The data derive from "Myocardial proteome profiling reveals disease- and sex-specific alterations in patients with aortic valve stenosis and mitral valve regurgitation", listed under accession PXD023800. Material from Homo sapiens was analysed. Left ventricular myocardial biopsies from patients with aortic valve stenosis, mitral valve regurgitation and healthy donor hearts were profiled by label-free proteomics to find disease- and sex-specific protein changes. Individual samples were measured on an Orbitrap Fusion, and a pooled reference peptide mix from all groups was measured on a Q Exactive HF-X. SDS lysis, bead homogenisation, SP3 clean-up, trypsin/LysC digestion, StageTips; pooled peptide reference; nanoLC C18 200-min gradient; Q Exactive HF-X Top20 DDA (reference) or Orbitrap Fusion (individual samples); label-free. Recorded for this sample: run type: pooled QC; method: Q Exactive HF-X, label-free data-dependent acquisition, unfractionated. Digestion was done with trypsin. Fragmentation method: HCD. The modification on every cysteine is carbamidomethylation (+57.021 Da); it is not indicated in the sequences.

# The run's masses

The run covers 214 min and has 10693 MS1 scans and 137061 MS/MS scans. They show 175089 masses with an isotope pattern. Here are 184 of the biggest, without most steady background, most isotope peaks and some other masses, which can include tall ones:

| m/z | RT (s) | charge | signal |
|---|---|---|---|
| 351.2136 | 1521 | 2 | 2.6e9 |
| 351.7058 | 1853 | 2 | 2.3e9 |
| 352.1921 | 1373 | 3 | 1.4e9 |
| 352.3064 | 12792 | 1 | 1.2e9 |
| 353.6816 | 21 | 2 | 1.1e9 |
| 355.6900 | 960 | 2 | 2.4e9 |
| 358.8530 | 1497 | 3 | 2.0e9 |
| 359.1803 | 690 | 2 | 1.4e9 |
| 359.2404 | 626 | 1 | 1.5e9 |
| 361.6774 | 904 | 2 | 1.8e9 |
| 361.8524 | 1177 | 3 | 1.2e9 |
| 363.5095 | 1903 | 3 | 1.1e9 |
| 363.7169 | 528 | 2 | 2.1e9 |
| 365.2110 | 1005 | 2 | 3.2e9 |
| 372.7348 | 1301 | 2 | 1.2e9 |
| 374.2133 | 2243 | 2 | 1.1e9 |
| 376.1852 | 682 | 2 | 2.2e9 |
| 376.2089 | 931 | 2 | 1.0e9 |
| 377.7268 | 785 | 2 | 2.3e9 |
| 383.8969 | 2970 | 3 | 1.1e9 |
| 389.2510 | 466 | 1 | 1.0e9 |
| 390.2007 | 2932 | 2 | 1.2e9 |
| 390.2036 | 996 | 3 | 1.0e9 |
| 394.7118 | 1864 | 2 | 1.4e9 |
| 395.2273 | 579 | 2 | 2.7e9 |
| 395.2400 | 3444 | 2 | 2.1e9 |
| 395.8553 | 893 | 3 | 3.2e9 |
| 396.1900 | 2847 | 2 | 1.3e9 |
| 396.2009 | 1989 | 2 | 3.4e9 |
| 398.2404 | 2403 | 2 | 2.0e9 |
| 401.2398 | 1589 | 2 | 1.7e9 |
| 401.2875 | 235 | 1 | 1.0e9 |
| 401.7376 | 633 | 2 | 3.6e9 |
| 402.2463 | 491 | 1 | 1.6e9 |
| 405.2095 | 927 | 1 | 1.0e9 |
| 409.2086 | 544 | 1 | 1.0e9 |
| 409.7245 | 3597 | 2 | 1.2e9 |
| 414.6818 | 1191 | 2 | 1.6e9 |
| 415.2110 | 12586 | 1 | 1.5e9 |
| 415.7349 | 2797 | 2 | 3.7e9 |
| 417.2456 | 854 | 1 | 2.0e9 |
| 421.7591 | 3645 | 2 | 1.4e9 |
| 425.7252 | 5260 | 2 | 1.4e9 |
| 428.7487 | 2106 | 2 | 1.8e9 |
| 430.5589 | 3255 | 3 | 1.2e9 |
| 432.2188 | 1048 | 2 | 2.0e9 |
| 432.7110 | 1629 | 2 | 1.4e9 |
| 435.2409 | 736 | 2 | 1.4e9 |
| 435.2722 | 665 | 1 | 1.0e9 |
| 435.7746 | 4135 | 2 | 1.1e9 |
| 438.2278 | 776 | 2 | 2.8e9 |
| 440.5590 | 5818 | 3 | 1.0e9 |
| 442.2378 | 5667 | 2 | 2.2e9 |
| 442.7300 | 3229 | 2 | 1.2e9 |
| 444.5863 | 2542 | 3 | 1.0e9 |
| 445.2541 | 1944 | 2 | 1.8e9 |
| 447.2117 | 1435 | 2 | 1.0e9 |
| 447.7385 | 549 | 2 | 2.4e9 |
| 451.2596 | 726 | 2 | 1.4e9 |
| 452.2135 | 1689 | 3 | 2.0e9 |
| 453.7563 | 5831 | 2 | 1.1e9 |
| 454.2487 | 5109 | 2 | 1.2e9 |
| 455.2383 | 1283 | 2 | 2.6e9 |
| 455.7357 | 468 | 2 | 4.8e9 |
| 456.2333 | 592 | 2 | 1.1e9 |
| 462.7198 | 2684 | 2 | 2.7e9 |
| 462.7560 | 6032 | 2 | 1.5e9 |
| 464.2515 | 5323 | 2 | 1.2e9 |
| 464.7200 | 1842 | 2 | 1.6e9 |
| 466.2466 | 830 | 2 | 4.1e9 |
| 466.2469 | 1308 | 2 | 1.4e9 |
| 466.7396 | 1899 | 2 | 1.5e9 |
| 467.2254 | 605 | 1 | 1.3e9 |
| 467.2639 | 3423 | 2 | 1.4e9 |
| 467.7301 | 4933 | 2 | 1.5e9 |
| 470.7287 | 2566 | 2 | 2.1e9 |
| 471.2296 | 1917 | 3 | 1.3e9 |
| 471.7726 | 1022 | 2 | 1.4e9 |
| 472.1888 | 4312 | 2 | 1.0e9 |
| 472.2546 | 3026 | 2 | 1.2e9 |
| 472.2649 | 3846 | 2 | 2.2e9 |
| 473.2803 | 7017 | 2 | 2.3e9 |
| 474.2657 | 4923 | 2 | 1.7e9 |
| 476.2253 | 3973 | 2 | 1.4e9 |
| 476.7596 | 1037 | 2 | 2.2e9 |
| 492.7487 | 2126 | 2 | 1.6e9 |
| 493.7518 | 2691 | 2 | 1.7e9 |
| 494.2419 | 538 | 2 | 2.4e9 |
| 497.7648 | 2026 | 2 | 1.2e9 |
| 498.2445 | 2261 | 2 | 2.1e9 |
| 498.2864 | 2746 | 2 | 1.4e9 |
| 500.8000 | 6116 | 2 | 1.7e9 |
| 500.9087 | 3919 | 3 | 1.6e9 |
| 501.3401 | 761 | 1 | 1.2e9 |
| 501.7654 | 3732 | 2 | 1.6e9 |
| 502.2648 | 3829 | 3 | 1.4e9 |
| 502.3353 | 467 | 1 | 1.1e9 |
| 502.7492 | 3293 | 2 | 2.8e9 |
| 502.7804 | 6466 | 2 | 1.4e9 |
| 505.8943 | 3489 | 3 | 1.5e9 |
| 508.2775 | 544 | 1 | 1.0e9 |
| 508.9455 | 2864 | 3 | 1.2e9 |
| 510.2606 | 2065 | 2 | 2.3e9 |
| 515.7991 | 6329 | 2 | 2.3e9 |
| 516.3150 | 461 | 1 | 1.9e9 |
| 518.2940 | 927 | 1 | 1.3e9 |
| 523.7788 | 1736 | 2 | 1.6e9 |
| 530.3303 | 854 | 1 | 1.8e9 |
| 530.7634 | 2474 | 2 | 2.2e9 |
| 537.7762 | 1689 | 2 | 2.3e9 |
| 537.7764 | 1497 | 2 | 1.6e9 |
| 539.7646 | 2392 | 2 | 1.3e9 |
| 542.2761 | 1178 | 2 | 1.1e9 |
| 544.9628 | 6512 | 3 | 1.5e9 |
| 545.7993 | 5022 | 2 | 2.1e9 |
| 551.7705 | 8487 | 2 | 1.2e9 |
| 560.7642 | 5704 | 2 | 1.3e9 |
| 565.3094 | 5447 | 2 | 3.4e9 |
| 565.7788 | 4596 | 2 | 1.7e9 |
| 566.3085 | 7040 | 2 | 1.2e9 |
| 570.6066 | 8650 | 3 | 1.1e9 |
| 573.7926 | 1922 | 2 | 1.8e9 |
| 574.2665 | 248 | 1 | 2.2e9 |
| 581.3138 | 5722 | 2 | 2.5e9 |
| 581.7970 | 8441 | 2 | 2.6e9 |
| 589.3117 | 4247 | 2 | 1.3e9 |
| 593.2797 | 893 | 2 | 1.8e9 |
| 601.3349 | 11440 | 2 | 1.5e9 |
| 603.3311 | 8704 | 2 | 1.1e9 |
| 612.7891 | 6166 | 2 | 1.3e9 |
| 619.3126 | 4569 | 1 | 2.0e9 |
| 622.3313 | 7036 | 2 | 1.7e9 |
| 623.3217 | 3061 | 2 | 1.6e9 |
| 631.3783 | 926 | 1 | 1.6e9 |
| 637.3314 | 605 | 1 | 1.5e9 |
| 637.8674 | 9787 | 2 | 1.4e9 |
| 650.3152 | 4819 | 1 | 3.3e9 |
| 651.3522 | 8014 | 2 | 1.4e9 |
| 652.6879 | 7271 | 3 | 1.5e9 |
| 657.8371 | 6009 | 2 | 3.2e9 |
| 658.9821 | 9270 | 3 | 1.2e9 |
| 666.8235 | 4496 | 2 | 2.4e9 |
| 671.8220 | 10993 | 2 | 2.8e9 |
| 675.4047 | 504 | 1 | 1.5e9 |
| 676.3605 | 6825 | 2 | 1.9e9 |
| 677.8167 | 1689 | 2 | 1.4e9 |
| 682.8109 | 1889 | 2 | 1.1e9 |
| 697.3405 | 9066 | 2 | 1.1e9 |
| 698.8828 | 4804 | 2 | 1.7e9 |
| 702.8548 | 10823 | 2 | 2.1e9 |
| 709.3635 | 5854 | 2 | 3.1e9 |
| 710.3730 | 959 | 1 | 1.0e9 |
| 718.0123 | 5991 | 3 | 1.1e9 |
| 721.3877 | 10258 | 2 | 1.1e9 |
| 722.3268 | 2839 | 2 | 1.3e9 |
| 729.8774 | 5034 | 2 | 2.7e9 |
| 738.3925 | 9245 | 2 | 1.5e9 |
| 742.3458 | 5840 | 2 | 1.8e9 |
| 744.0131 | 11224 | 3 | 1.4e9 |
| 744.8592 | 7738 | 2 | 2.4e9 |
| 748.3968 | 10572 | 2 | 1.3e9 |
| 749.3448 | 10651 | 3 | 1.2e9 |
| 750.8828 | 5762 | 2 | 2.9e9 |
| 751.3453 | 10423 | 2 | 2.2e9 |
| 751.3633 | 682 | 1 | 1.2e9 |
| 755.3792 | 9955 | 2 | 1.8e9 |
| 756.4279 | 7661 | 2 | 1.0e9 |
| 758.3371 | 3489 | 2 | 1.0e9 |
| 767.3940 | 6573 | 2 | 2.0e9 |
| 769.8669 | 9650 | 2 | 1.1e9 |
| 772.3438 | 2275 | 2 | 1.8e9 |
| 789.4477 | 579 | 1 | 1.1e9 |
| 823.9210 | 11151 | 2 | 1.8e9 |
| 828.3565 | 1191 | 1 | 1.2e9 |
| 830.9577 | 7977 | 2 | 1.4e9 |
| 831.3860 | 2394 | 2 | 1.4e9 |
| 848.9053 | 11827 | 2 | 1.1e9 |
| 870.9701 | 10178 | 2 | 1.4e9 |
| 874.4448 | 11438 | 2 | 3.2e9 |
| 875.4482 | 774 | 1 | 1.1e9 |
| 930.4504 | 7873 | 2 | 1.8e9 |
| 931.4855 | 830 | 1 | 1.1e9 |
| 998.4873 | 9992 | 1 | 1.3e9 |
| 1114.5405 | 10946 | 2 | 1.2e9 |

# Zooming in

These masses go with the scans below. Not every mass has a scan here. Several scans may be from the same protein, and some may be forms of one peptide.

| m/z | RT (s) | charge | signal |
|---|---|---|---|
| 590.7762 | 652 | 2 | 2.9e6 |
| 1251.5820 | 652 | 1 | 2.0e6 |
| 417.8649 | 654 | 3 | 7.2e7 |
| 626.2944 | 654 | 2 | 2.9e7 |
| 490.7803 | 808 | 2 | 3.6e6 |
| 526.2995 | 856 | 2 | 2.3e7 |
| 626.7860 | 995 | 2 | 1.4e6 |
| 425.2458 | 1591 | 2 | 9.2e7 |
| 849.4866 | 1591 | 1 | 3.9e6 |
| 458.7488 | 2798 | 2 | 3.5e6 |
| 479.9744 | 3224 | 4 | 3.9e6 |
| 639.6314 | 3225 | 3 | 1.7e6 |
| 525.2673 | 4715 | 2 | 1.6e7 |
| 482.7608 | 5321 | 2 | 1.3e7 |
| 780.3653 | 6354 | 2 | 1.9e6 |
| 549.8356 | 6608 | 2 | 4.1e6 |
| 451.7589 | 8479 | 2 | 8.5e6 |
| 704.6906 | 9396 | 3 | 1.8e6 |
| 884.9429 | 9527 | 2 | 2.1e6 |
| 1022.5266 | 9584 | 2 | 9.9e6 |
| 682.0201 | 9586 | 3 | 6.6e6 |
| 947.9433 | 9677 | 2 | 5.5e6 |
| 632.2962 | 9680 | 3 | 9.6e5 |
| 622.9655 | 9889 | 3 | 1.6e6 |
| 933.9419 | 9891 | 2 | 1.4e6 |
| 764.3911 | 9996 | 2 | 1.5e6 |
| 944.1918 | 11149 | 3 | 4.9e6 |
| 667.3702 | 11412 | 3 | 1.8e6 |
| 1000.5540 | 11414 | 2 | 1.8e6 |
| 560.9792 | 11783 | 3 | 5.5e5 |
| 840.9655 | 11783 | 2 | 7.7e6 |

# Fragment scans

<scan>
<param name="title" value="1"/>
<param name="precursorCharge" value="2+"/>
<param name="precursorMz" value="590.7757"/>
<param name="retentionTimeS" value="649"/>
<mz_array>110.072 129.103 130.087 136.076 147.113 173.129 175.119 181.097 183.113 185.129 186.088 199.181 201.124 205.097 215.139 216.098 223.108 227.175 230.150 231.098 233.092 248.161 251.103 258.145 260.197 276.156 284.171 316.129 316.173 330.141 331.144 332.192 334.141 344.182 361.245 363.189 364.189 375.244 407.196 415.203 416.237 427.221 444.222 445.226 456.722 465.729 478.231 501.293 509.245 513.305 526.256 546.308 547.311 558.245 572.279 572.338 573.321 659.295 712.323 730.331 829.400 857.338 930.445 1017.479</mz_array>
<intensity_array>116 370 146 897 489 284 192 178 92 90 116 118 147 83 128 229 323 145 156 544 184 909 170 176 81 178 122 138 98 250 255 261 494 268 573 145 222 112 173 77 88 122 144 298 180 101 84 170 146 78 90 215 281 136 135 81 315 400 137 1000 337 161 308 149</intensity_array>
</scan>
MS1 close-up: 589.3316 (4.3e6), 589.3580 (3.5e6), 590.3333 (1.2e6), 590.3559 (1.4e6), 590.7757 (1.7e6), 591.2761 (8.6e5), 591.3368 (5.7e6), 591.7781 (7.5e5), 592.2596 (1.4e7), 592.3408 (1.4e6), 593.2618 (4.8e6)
Peak annotations:
- 147.113: y1
- 284.171: y2
- 558.245: y4
- 659.295: y5
- 730.331: y6
- 829.400: y7
- 415.203: y7²⁺
- 930.445: y8
- 465.729: y8²⁺
- 1017.479: y9
- 509.245: y9²⁺
- 251.103: b2
- 129.103: y1-H2O
- 130.087: y1-NH3
- 712.323: y6-H2O
- 456.722: y8-H2O²⁺
- 233.092: b2-H2O
- 334.141: b3-H2O
- 223.108: a2
- 110.072: imm(H)
- 136.076: imm(Y)
Assignment: YSTVATNCHK (confidence 0.99)

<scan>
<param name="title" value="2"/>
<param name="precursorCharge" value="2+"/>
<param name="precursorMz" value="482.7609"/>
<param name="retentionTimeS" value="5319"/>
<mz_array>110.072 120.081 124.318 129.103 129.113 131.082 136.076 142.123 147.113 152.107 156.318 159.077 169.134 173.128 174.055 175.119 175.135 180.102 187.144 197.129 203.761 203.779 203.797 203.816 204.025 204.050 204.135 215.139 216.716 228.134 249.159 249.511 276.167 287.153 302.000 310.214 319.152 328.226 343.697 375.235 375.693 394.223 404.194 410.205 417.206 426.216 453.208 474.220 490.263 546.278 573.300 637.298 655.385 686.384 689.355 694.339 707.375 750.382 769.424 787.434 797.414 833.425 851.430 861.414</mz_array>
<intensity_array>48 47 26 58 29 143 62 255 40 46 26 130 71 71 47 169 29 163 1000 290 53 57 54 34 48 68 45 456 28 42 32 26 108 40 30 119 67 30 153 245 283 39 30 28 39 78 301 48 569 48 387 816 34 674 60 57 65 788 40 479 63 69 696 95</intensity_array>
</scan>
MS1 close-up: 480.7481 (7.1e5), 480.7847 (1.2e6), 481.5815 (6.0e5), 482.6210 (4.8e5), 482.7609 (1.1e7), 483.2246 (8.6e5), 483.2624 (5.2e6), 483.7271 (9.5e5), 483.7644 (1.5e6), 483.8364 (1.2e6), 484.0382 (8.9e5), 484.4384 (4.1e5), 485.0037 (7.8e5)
Peak annotations:
- 175.119: y1
- 276.167: y2
- 375.235: y3
- 490.263: y4
- 637.298: y5
- 319.152: y5²⁺
- 750.382: y6
- 375.693: y6²⁺
- 851.430: y7
- 426.216: y7²⁺
- 215.139: b2
- 328.226: b3
- 689.355: b6
- 573.300: y5-CH4SO
- 287.153: y5-CH4SO²⁺
- 686.384: y6-CH4SO
- 343.697: y6-CH4SO²⁺
- 787.434: y7-CH4SO
- 833.425: y7-H2O
- 394.223: y7-CH4SO²⁺
- 197.129: b2-H2O
- 310.214: b3-H2O
- 187.144: a2
- 129.113: imm(R)
Assignment: ITLM(+15.99)DVTR (confidence 0.99)

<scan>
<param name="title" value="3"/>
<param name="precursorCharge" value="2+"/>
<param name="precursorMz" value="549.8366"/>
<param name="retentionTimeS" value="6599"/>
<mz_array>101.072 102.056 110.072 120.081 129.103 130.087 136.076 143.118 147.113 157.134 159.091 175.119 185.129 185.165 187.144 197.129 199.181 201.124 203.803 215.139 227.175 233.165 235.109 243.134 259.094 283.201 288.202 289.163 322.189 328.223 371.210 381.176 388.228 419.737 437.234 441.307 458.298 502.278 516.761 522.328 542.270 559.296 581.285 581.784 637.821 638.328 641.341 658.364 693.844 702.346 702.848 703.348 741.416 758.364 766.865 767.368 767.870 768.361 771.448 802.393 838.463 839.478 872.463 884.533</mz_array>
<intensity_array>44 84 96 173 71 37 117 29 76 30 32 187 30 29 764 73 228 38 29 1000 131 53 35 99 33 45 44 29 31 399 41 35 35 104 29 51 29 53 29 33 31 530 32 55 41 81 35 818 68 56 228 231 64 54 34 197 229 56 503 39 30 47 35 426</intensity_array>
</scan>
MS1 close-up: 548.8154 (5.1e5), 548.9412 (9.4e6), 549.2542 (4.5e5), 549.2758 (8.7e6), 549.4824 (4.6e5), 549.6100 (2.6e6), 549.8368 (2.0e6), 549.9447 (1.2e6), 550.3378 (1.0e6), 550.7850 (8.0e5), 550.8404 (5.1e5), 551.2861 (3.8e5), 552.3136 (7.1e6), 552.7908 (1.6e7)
Peak annotations:
- 175.119: y1
- 289.163: y2
- 388.228: y3
- 502.278: y4
- 559.296: y5
- 658.364: y6
- 771.448: y7
- 884.533: y8
- 215.139: b2
- 328.223: b3
- 441.307: b4
- 542.270: y5-NH3
- 641.341: y6-NH3
- 197.129: b2-H2O
- 187.144: a2
- 199.181: int(LL-CO)
- 227.175: int(LL)
Assignment: TLLIVGNVNR (confidence 0.99)

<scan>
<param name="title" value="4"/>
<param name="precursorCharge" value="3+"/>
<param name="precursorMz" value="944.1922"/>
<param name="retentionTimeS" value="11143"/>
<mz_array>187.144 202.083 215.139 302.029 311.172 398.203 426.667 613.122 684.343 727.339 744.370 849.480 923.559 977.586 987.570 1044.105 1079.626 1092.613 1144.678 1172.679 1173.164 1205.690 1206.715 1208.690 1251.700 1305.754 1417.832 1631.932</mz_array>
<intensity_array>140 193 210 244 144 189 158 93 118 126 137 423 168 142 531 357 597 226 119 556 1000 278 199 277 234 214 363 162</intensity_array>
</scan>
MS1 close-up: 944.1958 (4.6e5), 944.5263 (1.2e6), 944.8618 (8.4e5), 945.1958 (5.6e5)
Peak annotations:
- 849.480: y9
- 977.586: y10
- 1092.613: y11
- 1205.690: y12
- 1417.832: y14
- 987.570: y19²⁺
- 1044.105: y20²⁺
- 1079.626: y21²⁺
- 1172.679: y23²⁺
- 1251.700: y25²⁺
- 215.139: b2
- 311.172: b3-H2O
- 398.203: b4-H2O
- 727.339: b8-NH3
- 187.144: a2
- 202.083: int(NS)
Assignment: LTNSAGEAIETLNVIVLDKPGPPTGPVK (confidence 0.90)

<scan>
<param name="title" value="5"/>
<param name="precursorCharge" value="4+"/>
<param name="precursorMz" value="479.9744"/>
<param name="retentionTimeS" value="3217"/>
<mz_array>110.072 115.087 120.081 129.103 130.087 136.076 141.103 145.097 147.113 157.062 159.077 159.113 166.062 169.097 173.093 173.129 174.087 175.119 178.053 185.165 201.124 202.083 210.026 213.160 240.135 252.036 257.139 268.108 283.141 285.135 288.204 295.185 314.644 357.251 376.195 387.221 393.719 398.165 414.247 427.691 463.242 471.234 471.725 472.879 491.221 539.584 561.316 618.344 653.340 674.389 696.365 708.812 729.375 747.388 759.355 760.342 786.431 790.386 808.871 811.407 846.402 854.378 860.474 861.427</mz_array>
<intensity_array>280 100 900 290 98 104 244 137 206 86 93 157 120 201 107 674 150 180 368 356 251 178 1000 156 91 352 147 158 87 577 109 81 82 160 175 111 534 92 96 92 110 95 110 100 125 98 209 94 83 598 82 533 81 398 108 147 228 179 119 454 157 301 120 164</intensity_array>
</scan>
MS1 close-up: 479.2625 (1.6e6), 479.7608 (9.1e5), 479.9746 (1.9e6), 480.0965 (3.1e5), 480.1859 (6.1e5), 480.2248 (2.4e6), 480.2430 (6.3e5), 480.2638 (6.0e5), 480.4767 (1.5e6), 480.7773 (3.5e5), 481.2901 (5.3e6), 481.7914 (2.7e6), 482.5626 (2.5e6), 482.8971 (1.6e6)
Peak annotations:
- 175.119: y1
- 376.195: y4
- 491.221: y5
- 314.644: y6²⁺
- 854.378: y8
- 427.691: y8²⁺
- 708.812: y12²⁺
- 472.879: y12³⁺
- 808.871: y14²⁺
- 539.584: y14³⁺
- 202.083: b2
- 283.141: b3-H2O
- 174.087: a2
- 110.072: imm(H)
Assignment: NSVSLSW(+31.99)EKPEHDGGSR (confidence 0.85)

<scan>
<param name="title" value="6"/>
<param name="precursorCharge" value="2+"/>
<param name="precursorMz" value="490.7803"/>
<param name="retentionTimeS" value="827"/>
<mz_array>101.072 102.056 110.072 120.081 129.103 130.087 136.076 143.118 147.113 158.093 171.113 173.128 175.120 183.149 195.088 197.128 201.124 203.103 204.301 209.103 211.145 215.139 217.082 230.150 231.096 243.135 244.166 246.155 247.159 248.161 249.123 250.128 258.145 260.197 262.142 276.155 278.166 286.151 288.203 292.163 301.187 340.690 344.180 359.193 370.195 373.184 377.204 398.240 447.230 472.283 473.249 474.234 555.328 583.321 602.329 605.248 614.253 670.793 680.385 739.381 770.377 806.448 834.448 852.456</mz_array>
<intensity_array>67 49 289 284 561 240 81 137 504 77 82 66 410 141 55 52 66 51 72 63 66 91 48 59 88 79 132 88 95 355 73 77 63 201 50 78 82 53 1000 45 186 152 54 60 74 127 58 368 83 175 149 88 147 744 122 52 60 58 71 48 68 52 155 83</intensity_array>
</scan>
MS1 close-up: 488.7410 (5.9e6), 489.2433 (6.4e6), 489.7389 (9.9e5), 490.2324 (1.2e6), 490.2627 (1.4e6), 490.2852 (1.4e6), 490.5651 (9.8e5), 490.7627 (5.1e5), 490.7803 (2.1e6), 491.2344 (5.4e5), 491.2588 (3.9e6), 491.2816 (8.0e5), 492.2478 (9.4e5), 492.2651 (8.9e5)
Peak annotations:
- 147.113: y1
- 301.187: y3
- 398.240: y4
- 217.082: b2
- 373.184: b3
- 583.321: b5
- 292.163: b5²⁺
- 340.690: b6²⁺
- 834.448: b8
- 129.103: y1-H2O
- 130.087: y1-NH3
- 555.328: a5
- 806.448: a8
- 102.056: imm(E)
Assignment: SERPLPPGK (confidence 0.98)

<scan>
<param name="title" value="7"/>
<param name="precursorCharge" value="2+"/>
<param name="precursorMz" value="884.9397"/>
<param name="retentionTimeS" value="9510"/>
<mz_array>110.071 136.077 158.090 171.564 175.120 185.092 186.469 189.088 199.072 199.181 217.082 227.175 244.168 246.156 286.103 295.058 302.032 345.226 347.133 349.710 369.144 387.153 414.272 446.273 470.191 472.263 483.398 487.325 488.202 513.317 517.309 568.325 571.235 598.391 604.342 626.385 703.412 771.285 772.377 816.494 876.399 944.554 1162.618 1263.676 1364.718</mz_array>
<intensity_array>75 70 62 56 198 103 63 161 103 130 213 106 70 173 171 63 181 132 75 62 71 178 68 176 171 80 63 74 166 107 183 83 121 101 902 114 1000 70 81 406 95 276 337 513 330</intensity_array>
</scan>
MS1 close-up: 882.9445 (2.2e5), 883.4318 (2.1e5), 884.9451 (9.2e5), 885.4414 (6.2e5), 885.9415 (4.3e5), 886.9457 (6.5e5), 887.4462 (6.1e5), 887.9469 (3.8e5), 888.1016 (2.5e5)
Peak annotations:
- 175.120: y1
- 246.156: y2
- 345.226: y3
- 446.273: y4
- 517.309: y5
- 604.342: y6
- 703.412: y7
- 816.494: y8
- 944.554: y9
- 1162.618: y10
- 1263.676: y11
- 1364.718: y12
- 217.082: b2
- 158.090: y1-NH3
- 199.072: b2-H2O
- 286.103: b3-H2O
- 387.153: b4-H2O
- 488.202: b5-H2O
- 189.088: a2
- 347.133: int(W(+31.99)Q)
Assignment: DTSTTTW(+31.99)QIVSATVAR (confidence 0.90)

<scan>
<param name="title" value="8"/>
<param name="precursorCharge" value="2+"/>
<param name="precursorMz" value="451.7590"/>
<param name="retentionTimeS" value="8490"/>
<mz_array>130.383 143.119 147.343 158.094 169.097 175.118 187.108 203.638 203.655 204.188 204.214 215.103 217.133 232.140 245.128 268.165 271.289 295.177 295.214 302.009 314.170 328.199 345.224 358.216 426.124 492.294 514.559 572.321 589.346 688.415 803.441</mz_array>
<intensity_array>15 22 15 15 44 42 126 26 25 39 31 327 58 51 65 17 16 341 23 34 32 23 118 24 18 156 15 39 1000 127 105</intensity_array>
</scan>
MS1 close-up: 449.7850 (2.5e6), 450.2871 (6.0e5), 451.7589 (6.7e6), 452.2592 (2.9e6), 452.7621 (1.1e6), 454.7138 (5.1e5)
Peak annotations:
- 175.118: y1
- 232.140: y2
- 345.224: y3
- 492.294: y4
- 589.346: y5
- 295.177: y5²⁺
- 688.415: y6
- 803.441: y7
- 215.103: b2
- 314.170: b3
- 158.094: y1-NH3
- 328.199: y3-NH3
- 572.321: y5-NH3
- 187.108: a2
- 217.133: int(PF-CO)
- 245.128: int(PF)
Assignment: VDVPFIGR (confidence 0.99)

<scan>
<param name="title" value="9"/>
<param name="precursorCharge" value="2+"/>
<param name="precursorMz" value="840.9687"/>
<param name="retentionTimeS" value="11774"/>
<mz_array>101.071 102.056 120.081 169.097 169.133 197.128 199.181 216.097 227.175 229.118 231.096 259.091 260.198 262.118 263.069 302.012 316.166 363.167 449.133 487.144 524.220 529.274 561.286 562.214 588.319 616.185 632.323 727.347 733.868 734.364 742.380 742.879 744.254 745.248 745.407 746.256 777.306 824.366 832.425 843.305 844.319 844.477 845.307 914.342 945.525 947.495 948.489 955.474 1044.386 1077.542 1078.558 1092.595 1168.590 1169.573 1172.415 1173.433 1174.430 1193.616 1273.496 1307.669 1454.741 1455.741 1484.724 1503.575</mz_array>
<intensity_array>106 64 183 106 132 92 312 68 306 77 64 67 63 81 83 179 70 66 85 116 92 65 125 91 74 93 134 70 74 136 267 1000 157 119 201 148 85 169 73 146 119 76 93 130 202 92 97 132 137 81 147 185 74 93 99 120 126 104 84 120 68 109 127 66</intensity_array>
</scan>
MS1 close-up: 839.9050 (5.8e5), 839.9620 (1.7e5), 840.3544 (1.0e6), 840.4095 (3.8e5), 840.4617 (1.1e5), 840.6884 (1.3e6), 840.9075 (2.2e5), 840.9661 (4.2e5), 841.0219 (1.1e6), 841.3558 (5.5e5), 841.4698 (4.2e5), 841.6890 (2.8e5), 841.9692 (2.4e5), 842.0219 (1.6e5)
Peak annotations:
- 260.198: y2
- 561.286: y5
- 632.323: y6
- 745.407: y7
- 844.477: y8
- 945.525: y9
- 1092.595: y10
- 1307.669: y12
- 1454.741: y13
- 227.175: b2
- 588.319: y11-H2O²⁺
- 199.181: a2
- 363.167: int(FNT)
- 102.056: imm(E)
- 120.081: imm(F)
- 1455.741: y13 isotope
Assignment: LLFNTFTVLAGEDLK (confidence 0.99)

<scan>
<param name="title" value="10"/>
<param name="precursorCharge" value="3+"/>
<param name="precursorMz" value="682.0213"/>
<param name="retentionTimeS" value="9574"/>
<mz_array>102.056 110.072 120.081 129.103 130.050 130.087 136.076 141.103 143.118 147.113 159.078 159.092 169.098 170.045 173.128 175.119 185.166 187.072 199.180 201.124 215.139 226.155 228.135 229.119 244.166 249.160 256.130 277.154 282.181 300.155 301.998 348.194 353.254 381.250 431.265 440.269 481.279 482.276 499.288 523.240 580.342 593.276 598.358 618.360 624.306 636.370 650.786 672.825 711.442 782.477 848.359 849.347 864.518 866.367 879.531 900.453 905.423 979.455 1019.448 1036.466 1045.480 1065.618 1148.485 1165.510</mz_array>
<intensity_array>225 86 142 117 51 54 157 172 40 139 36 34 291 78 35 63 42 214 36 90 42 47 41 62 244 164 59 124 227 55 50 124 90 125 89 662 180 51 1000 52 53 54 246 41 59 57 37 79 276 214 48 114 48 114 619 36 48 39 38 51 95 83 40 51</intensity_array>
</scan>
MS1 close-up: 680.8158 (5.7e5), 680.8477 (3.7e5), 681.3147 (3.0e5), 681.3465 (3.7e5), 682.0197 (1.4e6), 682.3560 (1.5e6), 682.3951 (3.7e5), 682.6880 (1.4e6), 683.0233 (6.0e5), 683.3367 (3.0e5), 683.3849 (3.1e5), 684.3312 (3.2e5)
Peak annotations:
- 147.113: y1
- 244.166: y2
- 499.288: y5
- 598.358: y6
- 711.442: y7
- 782.477: y8
- 879.531: y9
- 440.269: y9²⁺
- 618.360: y13²⁺
- 277.154: b2
- 348.194: b3
- 593.276: b5
- 866.367: b8
- 979.455: b9
- 1036.466: b10
- 1165.510: b11
- 129.103: y1-H2O
- 130.087: y1-NH3
- 226.155: y2-H2O
- 481.279: y5-H2O
- 580.342: y6-H2O
- 431.265: y9-H2O²⁺
- 848.359: b8-H2O
- 849.347: b8-NH3
- 1019.448: b10-NH3
- 1148.485: b11-NH3
- 249.160: a2
- 141.103: int(PA-CO)
- 159.078: int(GT)
- 169.098: int(PA)
- 187.072: int(EG)
- 228.135: int(GLG)
- 256.130: int(PGT)
- 282.181: int(PAL)
- 300.155: int(EGL)
- 381.250: int(PALV)
- 102.056: imm(E)
- 136.076: imm(Y)
Assignment: IYAMNSEGLGEPALVPGTPK (confidence 0.99)

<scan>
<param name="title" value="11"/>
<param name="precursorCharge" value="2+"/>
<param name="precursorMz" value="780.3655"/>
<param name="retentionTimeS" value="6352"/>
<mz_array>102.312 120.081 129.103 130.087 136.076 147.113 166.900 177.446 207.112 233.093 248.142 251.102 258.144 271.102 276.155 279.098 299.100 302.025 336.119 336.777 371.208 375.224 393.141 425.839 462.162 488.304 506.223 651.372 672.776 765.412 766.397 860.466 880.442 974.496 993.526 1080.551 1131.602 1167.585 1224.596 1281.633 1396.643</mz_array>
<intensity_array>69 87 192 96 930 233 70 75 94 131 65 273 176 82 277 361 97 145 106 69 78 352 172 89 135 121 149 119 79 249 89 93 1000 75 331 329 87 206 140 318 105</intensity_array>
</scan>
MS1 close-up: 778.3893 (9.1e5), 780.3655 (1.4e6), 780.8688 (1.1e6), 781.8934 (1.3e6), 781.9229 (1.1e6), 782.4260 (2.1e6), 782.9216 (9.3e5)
Peak annotations:
- 147.113: y1
- 276.155: y2
- 375.224: y3
- 488.304: y4
- 651.372: y5
- 765.412: y6
- 880.442: y7
- 993.526: y8
- 1080.551: y9
- 1167.585: y10
- 1281.633: y12
- 279.098: b2
- 336.119: b3
- 393.141: b4
- 129.103: y1-H2O
- 130.087: y1-NH3
- 258.144: y2-H2O
- 462.162: b5-H2O
- 251.102: a2
- 506.223: int(IN(+0.98)NY)
- 136.076: imm(Y)
Assignment: YDGGSSIN(+0.98)NYIVEK (confidence 0.55) or YDGGSSINN(+0.98)YIVEK (confidence 0.45)

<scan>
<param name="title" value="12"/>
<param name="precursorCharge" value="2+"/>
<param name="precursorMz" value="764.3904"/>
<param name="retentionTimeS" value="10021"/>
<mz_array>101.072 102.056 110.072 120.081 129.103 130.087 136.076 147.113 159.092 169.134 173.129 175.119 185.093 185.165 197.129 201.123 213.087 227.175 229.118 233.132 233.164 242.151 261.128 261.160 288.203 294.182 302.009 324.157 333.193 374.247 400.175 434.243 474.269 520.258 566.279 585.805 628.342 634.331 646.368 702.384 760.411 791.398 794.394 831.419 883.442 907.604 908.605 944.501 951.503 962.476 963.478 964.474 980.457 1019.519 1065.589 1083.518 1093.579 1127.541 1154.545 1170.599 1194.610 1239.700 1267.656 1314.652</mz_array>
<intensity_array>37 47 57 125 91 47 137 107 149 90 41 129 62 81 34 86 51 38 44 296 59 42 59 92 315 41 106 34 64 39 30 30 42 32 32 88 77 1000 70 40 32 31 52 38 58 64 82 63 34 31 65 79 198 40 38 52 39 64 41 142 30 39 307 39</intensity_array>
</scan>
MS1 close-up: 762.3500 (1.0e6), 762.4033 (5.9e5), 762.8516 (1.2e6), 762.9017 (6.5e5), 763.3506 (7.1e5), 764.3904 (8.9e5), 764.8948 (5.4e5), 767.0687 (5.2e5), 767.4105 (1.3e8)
Peak annotations:
- 175.119: y1
- 288.203: y2
- 474.269: y4
- 702.384: y6
- 831.419: y7
- 944.501: y8
- 1170.599: y10
- 585.805: y10²⁺
- 1267.656: y11
- 634.331: y11²⁺
- 261.128: b2
- 197.129: b2-CH4SO
- 294.182: b3-CH4SO
- 233.132: a2
- 201.123: int(LD-CO)
- 229.118: int(LD)
- 324.157: int(PPE)
- 102.056: imm(E)
Assignment: M(+15.99)LPPEIELDADLR (confidence 0.99)

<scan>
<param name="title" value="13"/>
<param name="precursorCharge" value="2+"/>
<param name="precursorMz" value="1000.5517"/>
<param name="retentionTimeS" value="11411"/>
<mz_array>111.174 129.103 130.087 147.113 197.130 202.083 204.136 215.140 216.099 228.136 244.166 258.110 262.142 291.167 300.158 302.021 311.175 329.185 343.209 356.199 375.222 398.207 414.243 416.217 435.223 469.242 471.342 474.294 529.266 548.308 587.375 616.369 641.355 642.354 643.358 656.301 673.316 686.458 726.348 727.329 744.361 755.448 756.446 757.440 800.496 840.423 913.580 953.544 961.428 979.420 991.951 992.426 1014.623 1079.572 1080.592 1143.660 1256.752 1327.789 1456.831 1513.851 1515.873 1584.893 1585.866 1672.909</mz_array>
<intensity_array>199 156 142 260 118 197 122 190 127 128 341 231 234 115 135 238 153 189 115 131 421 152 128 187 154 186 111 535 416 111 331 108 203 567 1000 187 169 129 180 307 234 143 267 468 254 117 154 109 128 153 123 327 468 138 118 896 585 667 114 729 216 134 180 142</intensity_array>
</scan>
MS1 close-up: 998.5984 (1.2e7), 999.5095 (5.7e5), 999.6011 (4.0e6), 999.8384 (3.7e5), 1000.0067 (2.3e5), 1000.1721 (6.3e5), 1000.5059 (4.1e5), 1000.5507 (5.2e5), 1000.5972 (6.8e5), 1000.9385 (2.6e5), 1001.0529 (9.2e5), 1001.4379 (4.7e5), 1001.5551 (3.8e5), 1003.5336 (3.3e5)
Compared with scan 4, the neutral mass is about 830.47 Da lighter. Recurring here: that scan's b2. Moved by the same mass, divided by the ion's charge: that scan's y11 to 262.142 (y2 here), y12 to 375.222 (y3 here), y14 to 587.375 (y5 here), y23²⁺ to 757.440 (y14²⁺ here).
Peak annotations:
- 147.113: y1
- 262.142: y2
- 375.222: y3
- 474.294: y4
- 587.375: y5
- 686.458: y6
- 800.496: y7
- 913.580: y8
- 1014.623: y9
- 1143.660: y10
- 1256.752: y11
- 1327.789: y12
- 1456.831: y13
- 1513.851: y14
- 757.440: y14²⁺
- 1584.893: y15
- 215.140: b2
- 329.185: b3
- 416.217: b4
- 673.316: b7
- 744.361: b8
- 129.103: y1-H2O
- 130.087: y1-NH3
- 197.130: b2-H2O
- 311.175: b3-H2O
- 398.207: b4-H2O
- 469.242: b5-H2O
- 656.301: b7-NH3
- 726.348: b8-H2O
- 727.329: b8-NH3
- 840.423: b9-NH3
- 202.083: int(NS)
- 216.099: int(TN)
- 228.136: int(LN)
- 258.110: int(AGE)
Assignment: LTNSAGEAIETLNVIVLDK (confidence 0.99)

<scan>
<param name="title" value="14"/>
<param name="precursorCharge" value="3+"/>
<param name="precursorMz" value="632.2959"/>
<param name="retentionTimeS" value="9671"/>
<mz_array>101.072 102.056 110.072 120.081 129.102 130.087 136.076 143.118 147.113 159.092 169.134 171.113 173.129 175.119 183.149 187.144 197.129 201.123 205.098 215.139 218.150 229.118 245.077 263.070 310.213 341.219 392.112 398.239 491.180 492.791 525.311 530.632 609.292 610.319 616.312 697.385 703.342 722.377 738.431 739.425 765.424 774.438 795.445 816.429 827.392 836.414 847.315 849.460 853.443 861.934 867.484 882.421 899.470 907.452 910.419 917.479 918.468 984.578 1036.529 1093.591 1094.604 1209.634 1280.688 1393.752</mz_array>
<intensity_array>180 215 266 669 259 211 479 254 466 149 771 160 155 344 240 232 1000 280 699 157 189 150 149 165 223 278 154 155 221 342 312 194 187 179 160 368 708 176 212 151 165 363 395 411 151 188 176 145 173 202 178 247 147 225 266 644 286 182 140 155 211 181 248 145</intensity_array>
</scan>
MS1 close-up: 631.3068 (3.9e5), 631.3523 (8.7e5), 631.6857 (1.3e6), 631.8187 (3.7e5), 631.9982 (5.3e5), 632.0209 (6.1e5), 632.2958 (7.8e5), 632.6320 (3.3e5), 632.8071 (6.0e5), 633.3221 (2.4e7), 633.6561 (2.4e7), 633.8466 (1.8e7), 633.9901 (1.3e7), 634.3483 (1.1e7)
Peak annotations:
- 147.113: y1
- 341.219: y3
- 171.113: y3²⁺
- 398.239: y4
- 616.312: y5
- 703.342: y6
- 816.429: y7
- 917.479: y8
- 263.070: b2
- 392.112: b3
- 491.180: b4
- 129.102: y1-H2O
- 130.087: y1-NH3
- 899.470: y8-H2O
- 847.315: b8-H2O
- 102.056: imm(E)
- 159.092: imm(W)
Assignment: M(+15.99)DEVTADSITLSW(+31.99)GPPK (confidence 0.90)

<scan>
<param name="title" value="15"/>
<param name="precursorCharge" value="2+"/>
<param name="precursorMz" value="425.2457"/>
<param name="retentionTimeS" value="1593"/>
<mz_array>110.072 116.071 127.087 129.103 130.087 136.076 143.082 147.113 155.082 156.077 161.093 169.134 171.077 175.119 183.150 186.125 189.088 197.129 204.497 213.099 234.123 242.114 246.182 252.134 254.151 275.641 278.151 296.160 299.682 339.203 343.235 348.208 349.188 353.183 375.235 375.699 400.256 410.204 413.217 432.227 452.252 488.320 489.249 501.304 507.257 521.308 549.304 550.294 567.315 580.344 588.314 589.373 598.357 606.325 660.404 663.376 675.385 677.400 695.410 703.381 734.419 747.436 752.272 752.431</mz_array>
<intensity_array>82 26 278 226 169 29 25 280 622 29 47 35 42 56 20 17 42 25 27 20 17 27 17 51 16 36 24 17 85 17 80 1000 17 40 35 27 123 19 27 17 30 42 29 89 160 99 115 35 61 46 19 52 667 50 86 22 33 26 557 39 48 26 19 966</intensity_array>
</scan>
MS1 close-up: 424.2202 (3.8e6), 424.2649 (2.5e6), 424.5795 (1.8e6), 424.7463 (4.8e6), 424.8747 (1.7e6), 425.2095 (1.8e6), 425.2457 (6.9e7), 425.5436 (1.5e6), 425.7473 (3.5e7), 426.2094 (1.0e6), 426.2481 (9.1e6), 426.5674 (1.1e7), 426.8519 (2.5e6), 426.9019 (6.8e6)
Peak annotations:
- 147.113: y1
- 246.182: y2
- 343.235: y3
- 400.256: y4
- 501.304: y5
- 598.357: y6
- 299.682: y6²⁺
- 695.410: y7
- 348.208: y7²⁺
- 752.431: y8
- 155.082: b2
- 252.134: b3
- 349.188: b4
- 507.257: b6
- 703.381: b8
- 129.103: y1-H2O
- 130.087: y1-NH3
- 580.344: y6-H2O
- 677.400: y7-H2O
- 339.203: y7-H2O²⁺
- 734.419: y8-H2O
- 234.123: b3-H2O
- 432.227: b5-H2O
- 489.249: b6-H2O
- 127.087: a2
- 675.385: a8
- 169.134: int(PV-CO)
- 197.129: int(PV)
- 254.151: int(GPV)
- 278.151: int(PPT-H2O)
- 296.160: int(PPT)
- 353.183: int(GPPT)
- 452.252: int(PTGPV)
- 549.304: int(PPTGPV)
Assignment: PGPPTGPVK (confidence 0.99)

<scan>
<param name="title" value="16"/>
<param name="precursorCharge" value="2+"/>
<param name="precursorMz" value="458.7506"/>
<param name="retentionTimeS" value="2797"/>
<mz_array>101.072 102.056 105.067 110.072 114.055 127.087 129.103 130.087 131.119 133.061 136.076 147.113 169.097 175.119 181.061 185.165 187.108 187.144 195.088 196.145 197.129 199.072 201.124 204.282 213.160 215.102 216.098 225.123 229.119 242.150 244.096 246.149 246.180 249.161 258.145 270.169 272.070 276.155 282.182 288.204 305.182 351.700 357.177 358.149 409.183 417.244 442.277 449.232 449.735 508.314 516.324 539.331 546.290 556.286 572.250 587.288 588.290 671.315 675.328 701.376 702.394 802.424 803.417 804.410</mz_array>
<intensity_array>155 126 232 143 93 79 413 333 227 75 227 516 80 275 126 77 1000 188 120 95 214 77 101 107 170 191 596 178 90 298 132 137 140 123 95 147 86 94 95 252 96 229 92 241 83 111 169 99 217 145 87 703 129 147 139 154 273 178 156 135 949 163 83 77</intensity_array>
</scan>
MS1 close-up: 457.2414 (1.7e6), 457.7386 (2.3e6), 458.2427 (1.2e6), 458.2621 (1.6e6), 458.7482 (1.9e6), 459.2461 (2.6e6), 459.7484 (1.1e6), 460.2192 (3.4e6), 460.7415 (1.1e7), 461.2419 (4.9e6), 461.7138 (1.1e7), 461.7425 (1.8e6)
Peak annotations:
- 147.113: y1
- 246.180: y2
- 508.314: y4
- 702.394: y6
- 351.700: y6²⁺
- 215.102: b2
- 409.183: b4
- 572.250: b5
- 671.315: b6
- 129.103: y1-H2O
- 130.087: y1-NH3
- 246.149: y4-NH3²⁺
- 187.108: a2
- 358.149: int(GHY)
- 110.072: imm(H)
- 136.076: imm(Y)
Assignment: DVGHYVVK (confidence 0.98)

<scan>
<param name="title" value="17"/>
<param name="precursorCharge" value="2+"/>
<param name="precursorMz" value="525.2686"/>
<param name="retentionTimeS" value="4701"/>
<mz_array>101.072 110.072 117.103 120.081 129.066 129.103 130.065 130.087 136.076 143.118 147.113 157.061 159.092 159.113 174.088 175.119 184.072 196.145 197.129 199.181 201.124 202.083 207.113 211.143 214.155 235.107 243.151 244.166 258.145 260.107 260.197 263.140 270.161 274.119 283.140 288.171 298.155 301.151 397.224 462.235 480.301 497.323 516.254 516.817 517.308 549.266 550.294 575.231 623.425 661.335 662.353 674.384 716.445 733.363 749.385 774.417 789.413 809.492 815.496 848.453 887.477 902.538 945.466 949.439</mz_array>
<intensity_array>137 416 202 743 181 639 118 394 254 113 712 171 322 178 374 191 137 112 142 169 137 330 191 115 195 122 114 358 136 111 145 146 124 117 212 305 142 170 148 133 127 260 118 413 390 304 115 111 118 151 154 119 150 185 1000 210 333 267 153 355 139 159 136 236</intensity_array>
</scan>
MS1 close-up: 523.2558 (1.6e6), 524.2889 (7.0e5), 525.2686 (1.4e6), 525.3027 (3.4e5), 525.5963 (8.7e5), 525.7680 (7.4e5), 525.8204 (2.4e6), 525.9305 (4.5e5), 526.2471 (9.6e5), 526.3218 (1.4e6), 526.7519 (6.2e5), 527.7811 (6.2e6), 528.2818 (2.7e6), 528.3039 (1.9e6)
Peak annotations:
- 147.113: y1
- 462.235: y3
- 549.266: y4
- 662.353: y5
- 749.385: y6
- 848.453: y7
- 202.083: b2
- 301.151: b3
- 129.103: y1-H2O
- 130.087: y1-NH3
- 258.145: y2-H2O
- 184.072: b2-H2O
- 283.140: b3-H2O
- 174.088: a2
- 159.092: imm(W)
Assignment: NSVSLSWEK (confidence 0.99)

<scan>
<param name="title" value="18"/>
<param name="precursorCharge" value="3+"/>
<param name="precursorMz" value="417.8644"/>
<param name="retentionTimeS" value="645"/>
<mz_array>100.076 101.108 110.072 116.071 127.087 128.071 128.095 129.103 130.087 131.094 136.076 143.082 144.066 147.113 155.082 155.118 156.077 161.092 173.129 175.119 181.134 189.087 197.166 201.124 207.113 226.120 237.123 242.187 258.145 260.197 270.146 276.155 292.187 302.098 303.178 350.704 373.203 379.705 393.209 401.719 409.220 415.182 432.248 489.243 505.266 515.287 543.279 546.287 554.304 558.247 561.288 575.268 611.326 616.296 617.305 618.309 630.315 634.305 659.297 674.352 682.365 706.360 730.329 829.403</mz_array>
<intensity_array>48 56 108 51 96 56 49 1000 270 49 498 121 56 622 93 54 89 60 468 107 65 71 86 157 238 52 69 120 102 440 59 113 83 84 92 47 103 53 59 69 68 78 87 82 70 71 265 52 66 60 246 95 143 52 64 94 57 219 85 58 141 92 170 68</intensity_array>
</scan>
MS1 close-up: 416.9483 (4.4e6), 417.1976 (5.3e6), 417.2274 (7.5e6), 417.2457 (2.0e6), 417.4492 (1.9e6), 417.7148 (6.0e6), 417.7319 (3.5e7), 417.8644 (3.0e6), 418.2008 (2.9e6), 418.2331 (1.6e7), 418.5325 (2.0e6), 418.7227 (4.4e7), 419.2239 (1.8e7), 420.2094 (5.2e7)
Compared with scan 1, the neutral mass is about 71.03 Da heavier. Recurring here: scan 1's y1, y4, y5, y6 and y7.
Peak annotations:
- 147.113: y1
- 558.247: y4
- 659.297: y5
- 730.329: y6
- 829.403: y7
- 129.103: y1-H2O
- 130.087: y1-NH3
- 207.113: a2
- 101.108: imm(K)
- 110.072: imm(H)
- 136.076: imm(Y)
Assignment: AYSTVATNCHK (confidence 0.99)

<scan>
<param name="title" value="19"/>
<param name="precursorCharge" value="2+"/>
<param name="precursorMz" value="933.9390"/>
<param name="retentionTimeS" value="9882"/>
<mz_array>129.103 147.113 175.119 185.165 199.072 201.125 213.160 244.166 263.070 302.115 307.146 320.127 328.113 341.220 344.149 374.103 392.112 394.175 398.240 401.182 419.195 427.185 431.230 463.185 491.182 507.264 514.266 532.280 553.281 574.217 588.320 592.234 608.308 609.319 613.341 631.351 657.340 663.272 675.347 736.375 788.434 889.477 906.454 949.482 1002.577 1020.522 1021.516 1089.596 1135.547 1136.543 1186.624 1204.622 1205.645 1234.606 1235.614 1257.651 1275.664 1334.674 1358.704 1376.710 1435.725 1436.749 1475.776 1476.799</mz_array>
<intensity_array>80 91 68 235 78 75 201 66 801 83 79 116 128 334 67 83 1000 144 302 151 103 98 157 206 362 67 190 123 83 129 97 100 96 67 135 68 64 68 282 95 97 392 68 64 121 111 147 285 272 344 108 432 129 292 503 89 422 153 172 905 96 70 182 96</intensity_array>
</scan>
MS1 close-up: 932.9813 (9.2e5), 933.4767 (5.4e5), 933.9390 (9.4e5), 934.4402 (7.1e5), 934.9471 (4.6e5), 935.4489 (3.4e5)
Against scan 14, the neutral mass is about 28.00 Da lighter. The peaks in common include scan 14's b2, b3, b4, y1, y3 and y4. Moved by the same mass: that scan's y5 to 588.320, y6 to 675.347, y7 to 788.434, y8 to 889.477.
Peak annotations:
- 147.113: y1
- 244.166: y2
- 341.220: y3
- 398.240: y4
- 588.320: y5
- 675.347: y6
- 788.434: y7
- 889.477: y8
- 1002.577: y9
- 1089.596: y10
- 1204.622: y11
- 1275.664: y12
- 1376.710: y13
- 1475.776: y14
- 263.070: b2
- 392.112: b3
- 491.182: b4
- 592.234: b5
- 663.272: b6
- 129.103: y1-H2O
- 657.340: y6-H2O
- 1186.624: y11-H2O
- 1257.651: y12-H2O
- 1358.704: y13-H2O
- 199.072: b2-CH4SO
- 328.113: b3-CH4SO
- 374.103: b3-H2O
- 427.185: b4-CH4SO
- 574.217: b5-H2O
- 463.185: a4
- 201.125: int(VT)
- 344.149: int(DEV)
Assignment: M(+15.99)DEVTADSITLSW(+3.99)GPPK (confidence 0.90)

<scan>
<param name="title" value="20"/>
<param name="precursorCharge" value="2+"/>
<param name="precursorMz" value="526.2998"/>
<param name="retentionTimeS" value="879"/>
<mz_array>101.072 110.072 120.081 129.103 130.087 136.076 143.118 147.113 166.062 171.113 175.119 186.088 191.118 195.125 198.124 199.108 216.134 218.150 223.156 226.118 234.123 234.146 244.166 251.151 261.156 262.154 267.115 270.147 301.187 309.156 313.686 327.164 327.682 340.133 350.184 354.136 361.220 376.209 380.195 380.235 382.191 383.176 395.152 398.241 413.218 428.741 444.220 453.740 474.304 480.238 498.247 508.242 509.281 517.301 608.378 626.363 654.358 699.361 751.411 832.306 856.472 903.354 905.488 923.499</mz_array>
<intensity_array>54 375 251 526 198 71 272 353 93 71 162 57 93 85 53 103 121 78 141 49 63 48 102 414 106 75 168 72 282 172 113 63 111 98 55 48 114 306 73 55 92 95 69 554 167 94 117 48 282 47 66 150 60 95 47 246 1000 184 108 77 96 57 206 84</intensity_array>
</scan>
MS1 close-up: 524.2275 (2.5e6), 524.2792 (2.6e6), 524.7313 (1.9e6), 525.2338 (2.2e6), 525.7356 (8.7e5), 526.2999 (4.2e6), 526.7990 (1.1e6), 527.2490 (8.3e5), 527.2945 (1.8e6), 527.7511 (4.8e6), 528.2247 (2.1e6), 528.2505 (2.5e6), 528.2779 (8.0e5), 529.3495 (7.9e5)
Compared with scan 6, this peptide measures about 71.04 Da heavier. The peaks in common include that scan's y1, y3 and y4. Shifted by that mass, divided by the ion's charge: scan 6's b3 to 444.220 (b4 here), b5 to 654.358 (b6 here), b5²⁺ to 327.682 (b6²⁺ here), b6²⁺ to 376.209 (b7²⁺ here), b8 to 905.488 (b9 here).
Peak annotations:
- 147.113: y1
- 301.187: y3
- 398.241: y4
- 608.378: y6
- 444.220: b4
- 654.358: b6
- 327.682: b6²⁺
- 751.411: b7
- 376.209: b7²⁺
- 905.488: b9
- 129.103: y1-H2O
- 130.087: y1-NH3
- 626.363: a6
Assignment: ASERPLPPGK (confidence 0.90)

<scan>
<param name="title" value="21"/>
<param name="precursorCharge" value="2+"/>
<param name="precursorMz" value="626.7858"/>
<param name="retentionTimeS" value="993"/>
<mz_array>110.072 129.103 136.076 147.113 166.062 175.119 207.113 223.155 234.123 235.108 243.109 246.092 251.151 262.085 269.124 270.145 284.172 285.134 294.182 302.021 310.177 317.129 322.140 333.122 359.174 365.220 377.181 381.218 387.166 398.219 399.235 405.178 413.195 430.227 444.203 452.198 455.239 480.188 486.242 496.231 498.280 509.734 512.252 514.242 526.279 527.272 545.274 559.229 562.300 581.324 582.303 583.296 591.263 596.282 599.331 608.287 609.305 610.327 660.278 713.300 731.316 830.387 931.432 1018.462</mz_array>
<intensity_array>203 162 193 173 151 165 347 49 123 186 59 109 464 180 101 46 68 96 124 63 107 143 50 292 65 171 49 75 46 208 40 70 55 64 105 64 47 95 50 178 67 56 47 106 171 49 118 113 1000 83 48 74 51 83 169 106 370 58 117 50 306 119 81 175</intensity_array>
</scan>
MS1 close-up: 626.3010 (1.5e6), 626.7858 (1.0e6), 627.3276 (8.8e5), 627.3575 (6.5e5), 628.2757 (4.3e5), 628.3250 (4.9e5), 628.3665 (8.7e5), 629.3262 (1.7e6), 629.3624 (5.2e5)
Relative to scan 18, this peptide measures about 0.99 Da heavier. The peaks in common include scan 18's y1. Moved by the same mass: scan 18's y4 to 559.229, y5 to 660.278, y6 to 731.316, y7 to 830.387.
Peak annotations:
- 147.113: y1
- 284.172: y2
- 444.203: y3
- 559.229: y4
- 660.278: y5
- 731.316: y6
- 830.387: y7
- 931.432: y8
- 1018.462: y9
- 509.734: y9²⁺
- 591.263: y10²⁺
- 235.108: b2
- 322.140: b3
- 129.103: y1-H2O
- 713.300: y6-H2O
- 405.178: b4-H2O
- 207.113: a2
- 110.072: imm(H)
- 136.076: imm(Y)
Assignment: AYSTVATN(+0.98)CHK (confidence 0.99)

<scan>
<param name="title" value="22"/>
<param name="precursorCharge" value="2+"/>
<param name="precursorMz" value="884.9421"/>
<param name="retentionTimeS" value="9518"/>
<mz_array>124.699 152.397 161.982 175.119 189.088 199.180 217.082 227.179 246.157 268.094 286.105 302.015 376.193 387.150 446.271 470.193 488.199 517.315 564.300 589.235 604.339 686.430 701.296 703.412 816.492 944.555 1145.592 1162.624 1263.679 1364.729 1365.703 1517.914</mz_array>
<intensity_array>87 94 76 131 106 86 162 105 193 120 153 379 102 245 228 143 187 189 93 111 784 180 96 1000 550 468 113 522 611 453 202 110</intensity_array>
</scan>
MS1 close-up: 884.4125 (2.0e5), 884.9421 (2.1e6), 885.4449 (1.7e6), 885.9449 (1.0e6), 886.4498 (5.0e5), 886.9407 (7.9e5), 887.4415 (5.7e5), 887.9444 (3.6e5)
The same precursor as scan 7 and at about the same time. The peaks in common include scan 7's y5, y6, y7, y8, y9, y10, y11 and y12.
Peak annotations:
- 175.119: y1
- 246.157: y2
- 446.271: y4
- 517.315: y5
- 604.339: y6
- 703.412: y7
- 816.492: y8
- 944.555: y9
- 1162.624: y10
- 1263.679: y11
- 1364.729: y12
- 217.082: b2
- 1145.592: y10-NH3
- 286.105: b3-H2O
- 387.150: b4-H2O
- 488.199: b5-H2O
- 589.235: b6-H2O
- 189.088: a2
Assignment: DTSTTTW(+31.99)QIVSATVAR (confidence 0.90)

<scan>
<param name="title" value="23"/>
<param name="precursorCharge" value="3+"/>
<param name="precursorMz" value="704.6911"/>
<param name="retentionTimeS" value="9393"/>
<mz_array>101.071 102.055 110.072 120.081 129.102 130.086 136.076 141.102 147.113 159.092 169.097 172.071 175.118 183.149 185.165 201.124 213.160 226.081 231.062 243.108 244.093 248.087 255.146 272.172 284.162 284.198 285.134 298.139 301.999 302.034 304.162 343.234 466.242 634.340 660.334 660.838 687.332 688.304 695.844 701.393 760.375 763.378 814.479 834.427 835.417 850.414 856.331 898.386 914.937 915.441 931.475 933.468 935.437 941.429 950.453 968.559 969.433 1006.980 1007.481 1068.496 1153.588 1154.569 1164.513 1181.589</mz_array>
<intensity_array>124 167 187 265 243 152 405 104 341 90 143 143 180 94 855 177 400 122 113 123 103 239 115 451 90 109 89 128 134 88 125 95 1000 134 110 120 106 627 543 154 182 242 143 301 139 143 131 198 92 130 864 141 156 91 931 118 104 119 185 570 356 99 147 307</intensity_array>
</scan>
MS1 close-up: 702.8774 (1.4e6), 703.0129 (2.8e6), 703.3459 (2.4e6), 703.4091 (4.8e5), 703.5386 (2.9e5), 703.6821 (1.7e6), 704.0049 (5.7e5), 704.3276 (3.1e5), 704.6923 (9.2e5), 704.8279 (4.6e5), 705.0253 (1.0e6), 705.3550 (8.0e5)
Peak annotations:
- 147.113: y1
- 634.340: y6
- 763.378: y7
- 834.427: y8
- 931.475: y9
- 466.242: y9²⁺
- 850.414: y16²⁺
- 914.937: y17²⁺
- 950.453: y18²⁺
- 1006.980: y19²⁺
- 213.160: b2
- 284.198: b3
- 898.386: b8
- 1068.496: b10
- 1181.589: b11
- 129.102: y1-H2O
- 130.086: y1-NH3
- 185.165: a2
- 1153.588: a11
- 141.102: int(PA-CO)
- 169.097: int(PA)
- 226.081: int(EN-H2O)
- 244.093: int(EN)
- 298.139: int(PAE)
- 102.055: imm(E)
- 136.076: imm(Y)
- 915.441: y17²⁺ isotope
- 1007.481: y19²⁺ isotope
Assignment: VLAENEYGIGLPAETAESVK, carrying a sodium ion in place of a proton (+21.982 Da) at an undetermined site (confidence 0.90)

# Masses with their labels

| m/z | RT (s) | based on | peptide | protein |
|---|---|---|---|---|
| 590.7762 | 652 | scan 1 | YSTVATNCHK | TTN |
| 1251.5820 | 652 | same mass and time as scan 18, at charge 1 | AYSTVATNCHK | TTN |
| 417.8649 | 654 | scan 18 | AYSTVATNCHK | TTN |
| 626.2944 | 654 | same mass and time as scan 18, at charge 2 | AYSTVATNCHK | TTN |
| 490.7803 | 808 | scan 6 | SERPLPPGK | TTN |
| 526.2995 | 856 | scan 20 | ASERPLPPGK | TTN |
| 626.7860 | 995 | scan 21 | AYSTVATN(+0.98)CHK | TTN |
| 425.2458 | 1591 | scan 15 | PGPPTGPVK | TTN |
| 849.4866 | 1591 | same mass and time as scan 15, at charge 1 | PGPPTGPVK | TTN |
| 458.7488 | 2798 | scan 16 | DVGHYVVK | TTN |
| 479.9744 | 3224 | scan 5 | NSVSLSW(+31.99)EKPEHDGGSR | TTN |
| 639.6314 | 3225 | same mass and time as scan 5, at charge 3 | NSVSLSW(+31.99)EKPEHDGGSR | TTN |
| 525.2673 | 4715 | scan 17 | NSVSLSWEK | TTN |
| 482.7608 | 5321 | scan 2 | ITLM(+15.99)DVTR | TTN |
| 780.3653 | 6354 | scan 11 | YDGGSSIN(+0.98)NYIVEK (site uncertain) | TTN |
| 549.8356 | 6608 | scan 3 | TLLIVGNVNR | TTN |
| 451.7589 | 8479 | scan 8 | VDVPFIGR | TTN |
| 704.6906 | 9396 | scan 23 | VLAENEYGIGLPAETAESVK + a sodium ion in place of a proton (+21.982 Da) (site open) | TTN |
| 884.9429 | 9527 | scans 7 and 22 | DTSTTTW(+31.99)QIVSATVAR | TTN |
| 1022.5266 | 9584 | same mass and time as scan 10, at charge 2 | IYAMNSEGLGEPALVPGTPK | TTN |
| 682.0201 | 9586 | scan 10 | IYAMNSEGLGEPALVPGTPK | TTN |
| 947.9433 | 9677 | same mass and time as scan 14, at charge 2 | M(+15.99)DEVTADSITLSW(+31.99)GPPK | TTN |
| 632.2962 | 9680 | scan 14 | M(+15.99)DEVTADSITLSW(+31.99)GPPK | TTN |
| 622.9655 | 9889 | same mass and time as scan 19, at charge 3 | M(+15.99)DEVTADSITLSW(+3.99)GPPK | TTN |
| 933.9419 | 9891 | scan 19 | M(+15.99)DEVTADSITLSW(+3.99)GPPK | TTN |
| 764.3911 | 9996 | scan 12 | M(+15.99)LPPEIELDADLR | TTN |
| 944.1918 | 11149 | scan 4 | LTNSAGEAIETLNVIVLDKPGPPTGPVK | TTN |
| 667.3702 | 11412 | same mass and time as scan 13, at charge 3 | LTNSAGEAIETLNVIVLDK | TTN |
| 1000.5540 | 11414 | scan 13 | LTNSAGEAIETLNVIVLDK | TTN |
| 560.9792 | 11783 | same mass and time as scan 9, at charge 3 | LLFNTFTVLAGEDLK | TTN |
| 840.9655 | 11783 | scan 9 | LLFNTFTVLAGEDLK | TTN |

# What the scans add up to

- Scans 1, 2, 3, 4, 5, 6, 7, 8, 9, 10, 11, 12, 13, 14, 15, 16, 17, 18, 19, 20, 21, 22 and 23: 20 peptides of Titin (TTN, Q8WZ42). These scans cover residues 22758-22777, 22782-22794, 22841-22850, 22924-22934, 22952-23006, 23079-23101, 23141-23207 and 23209-23224 of its 34350 residues.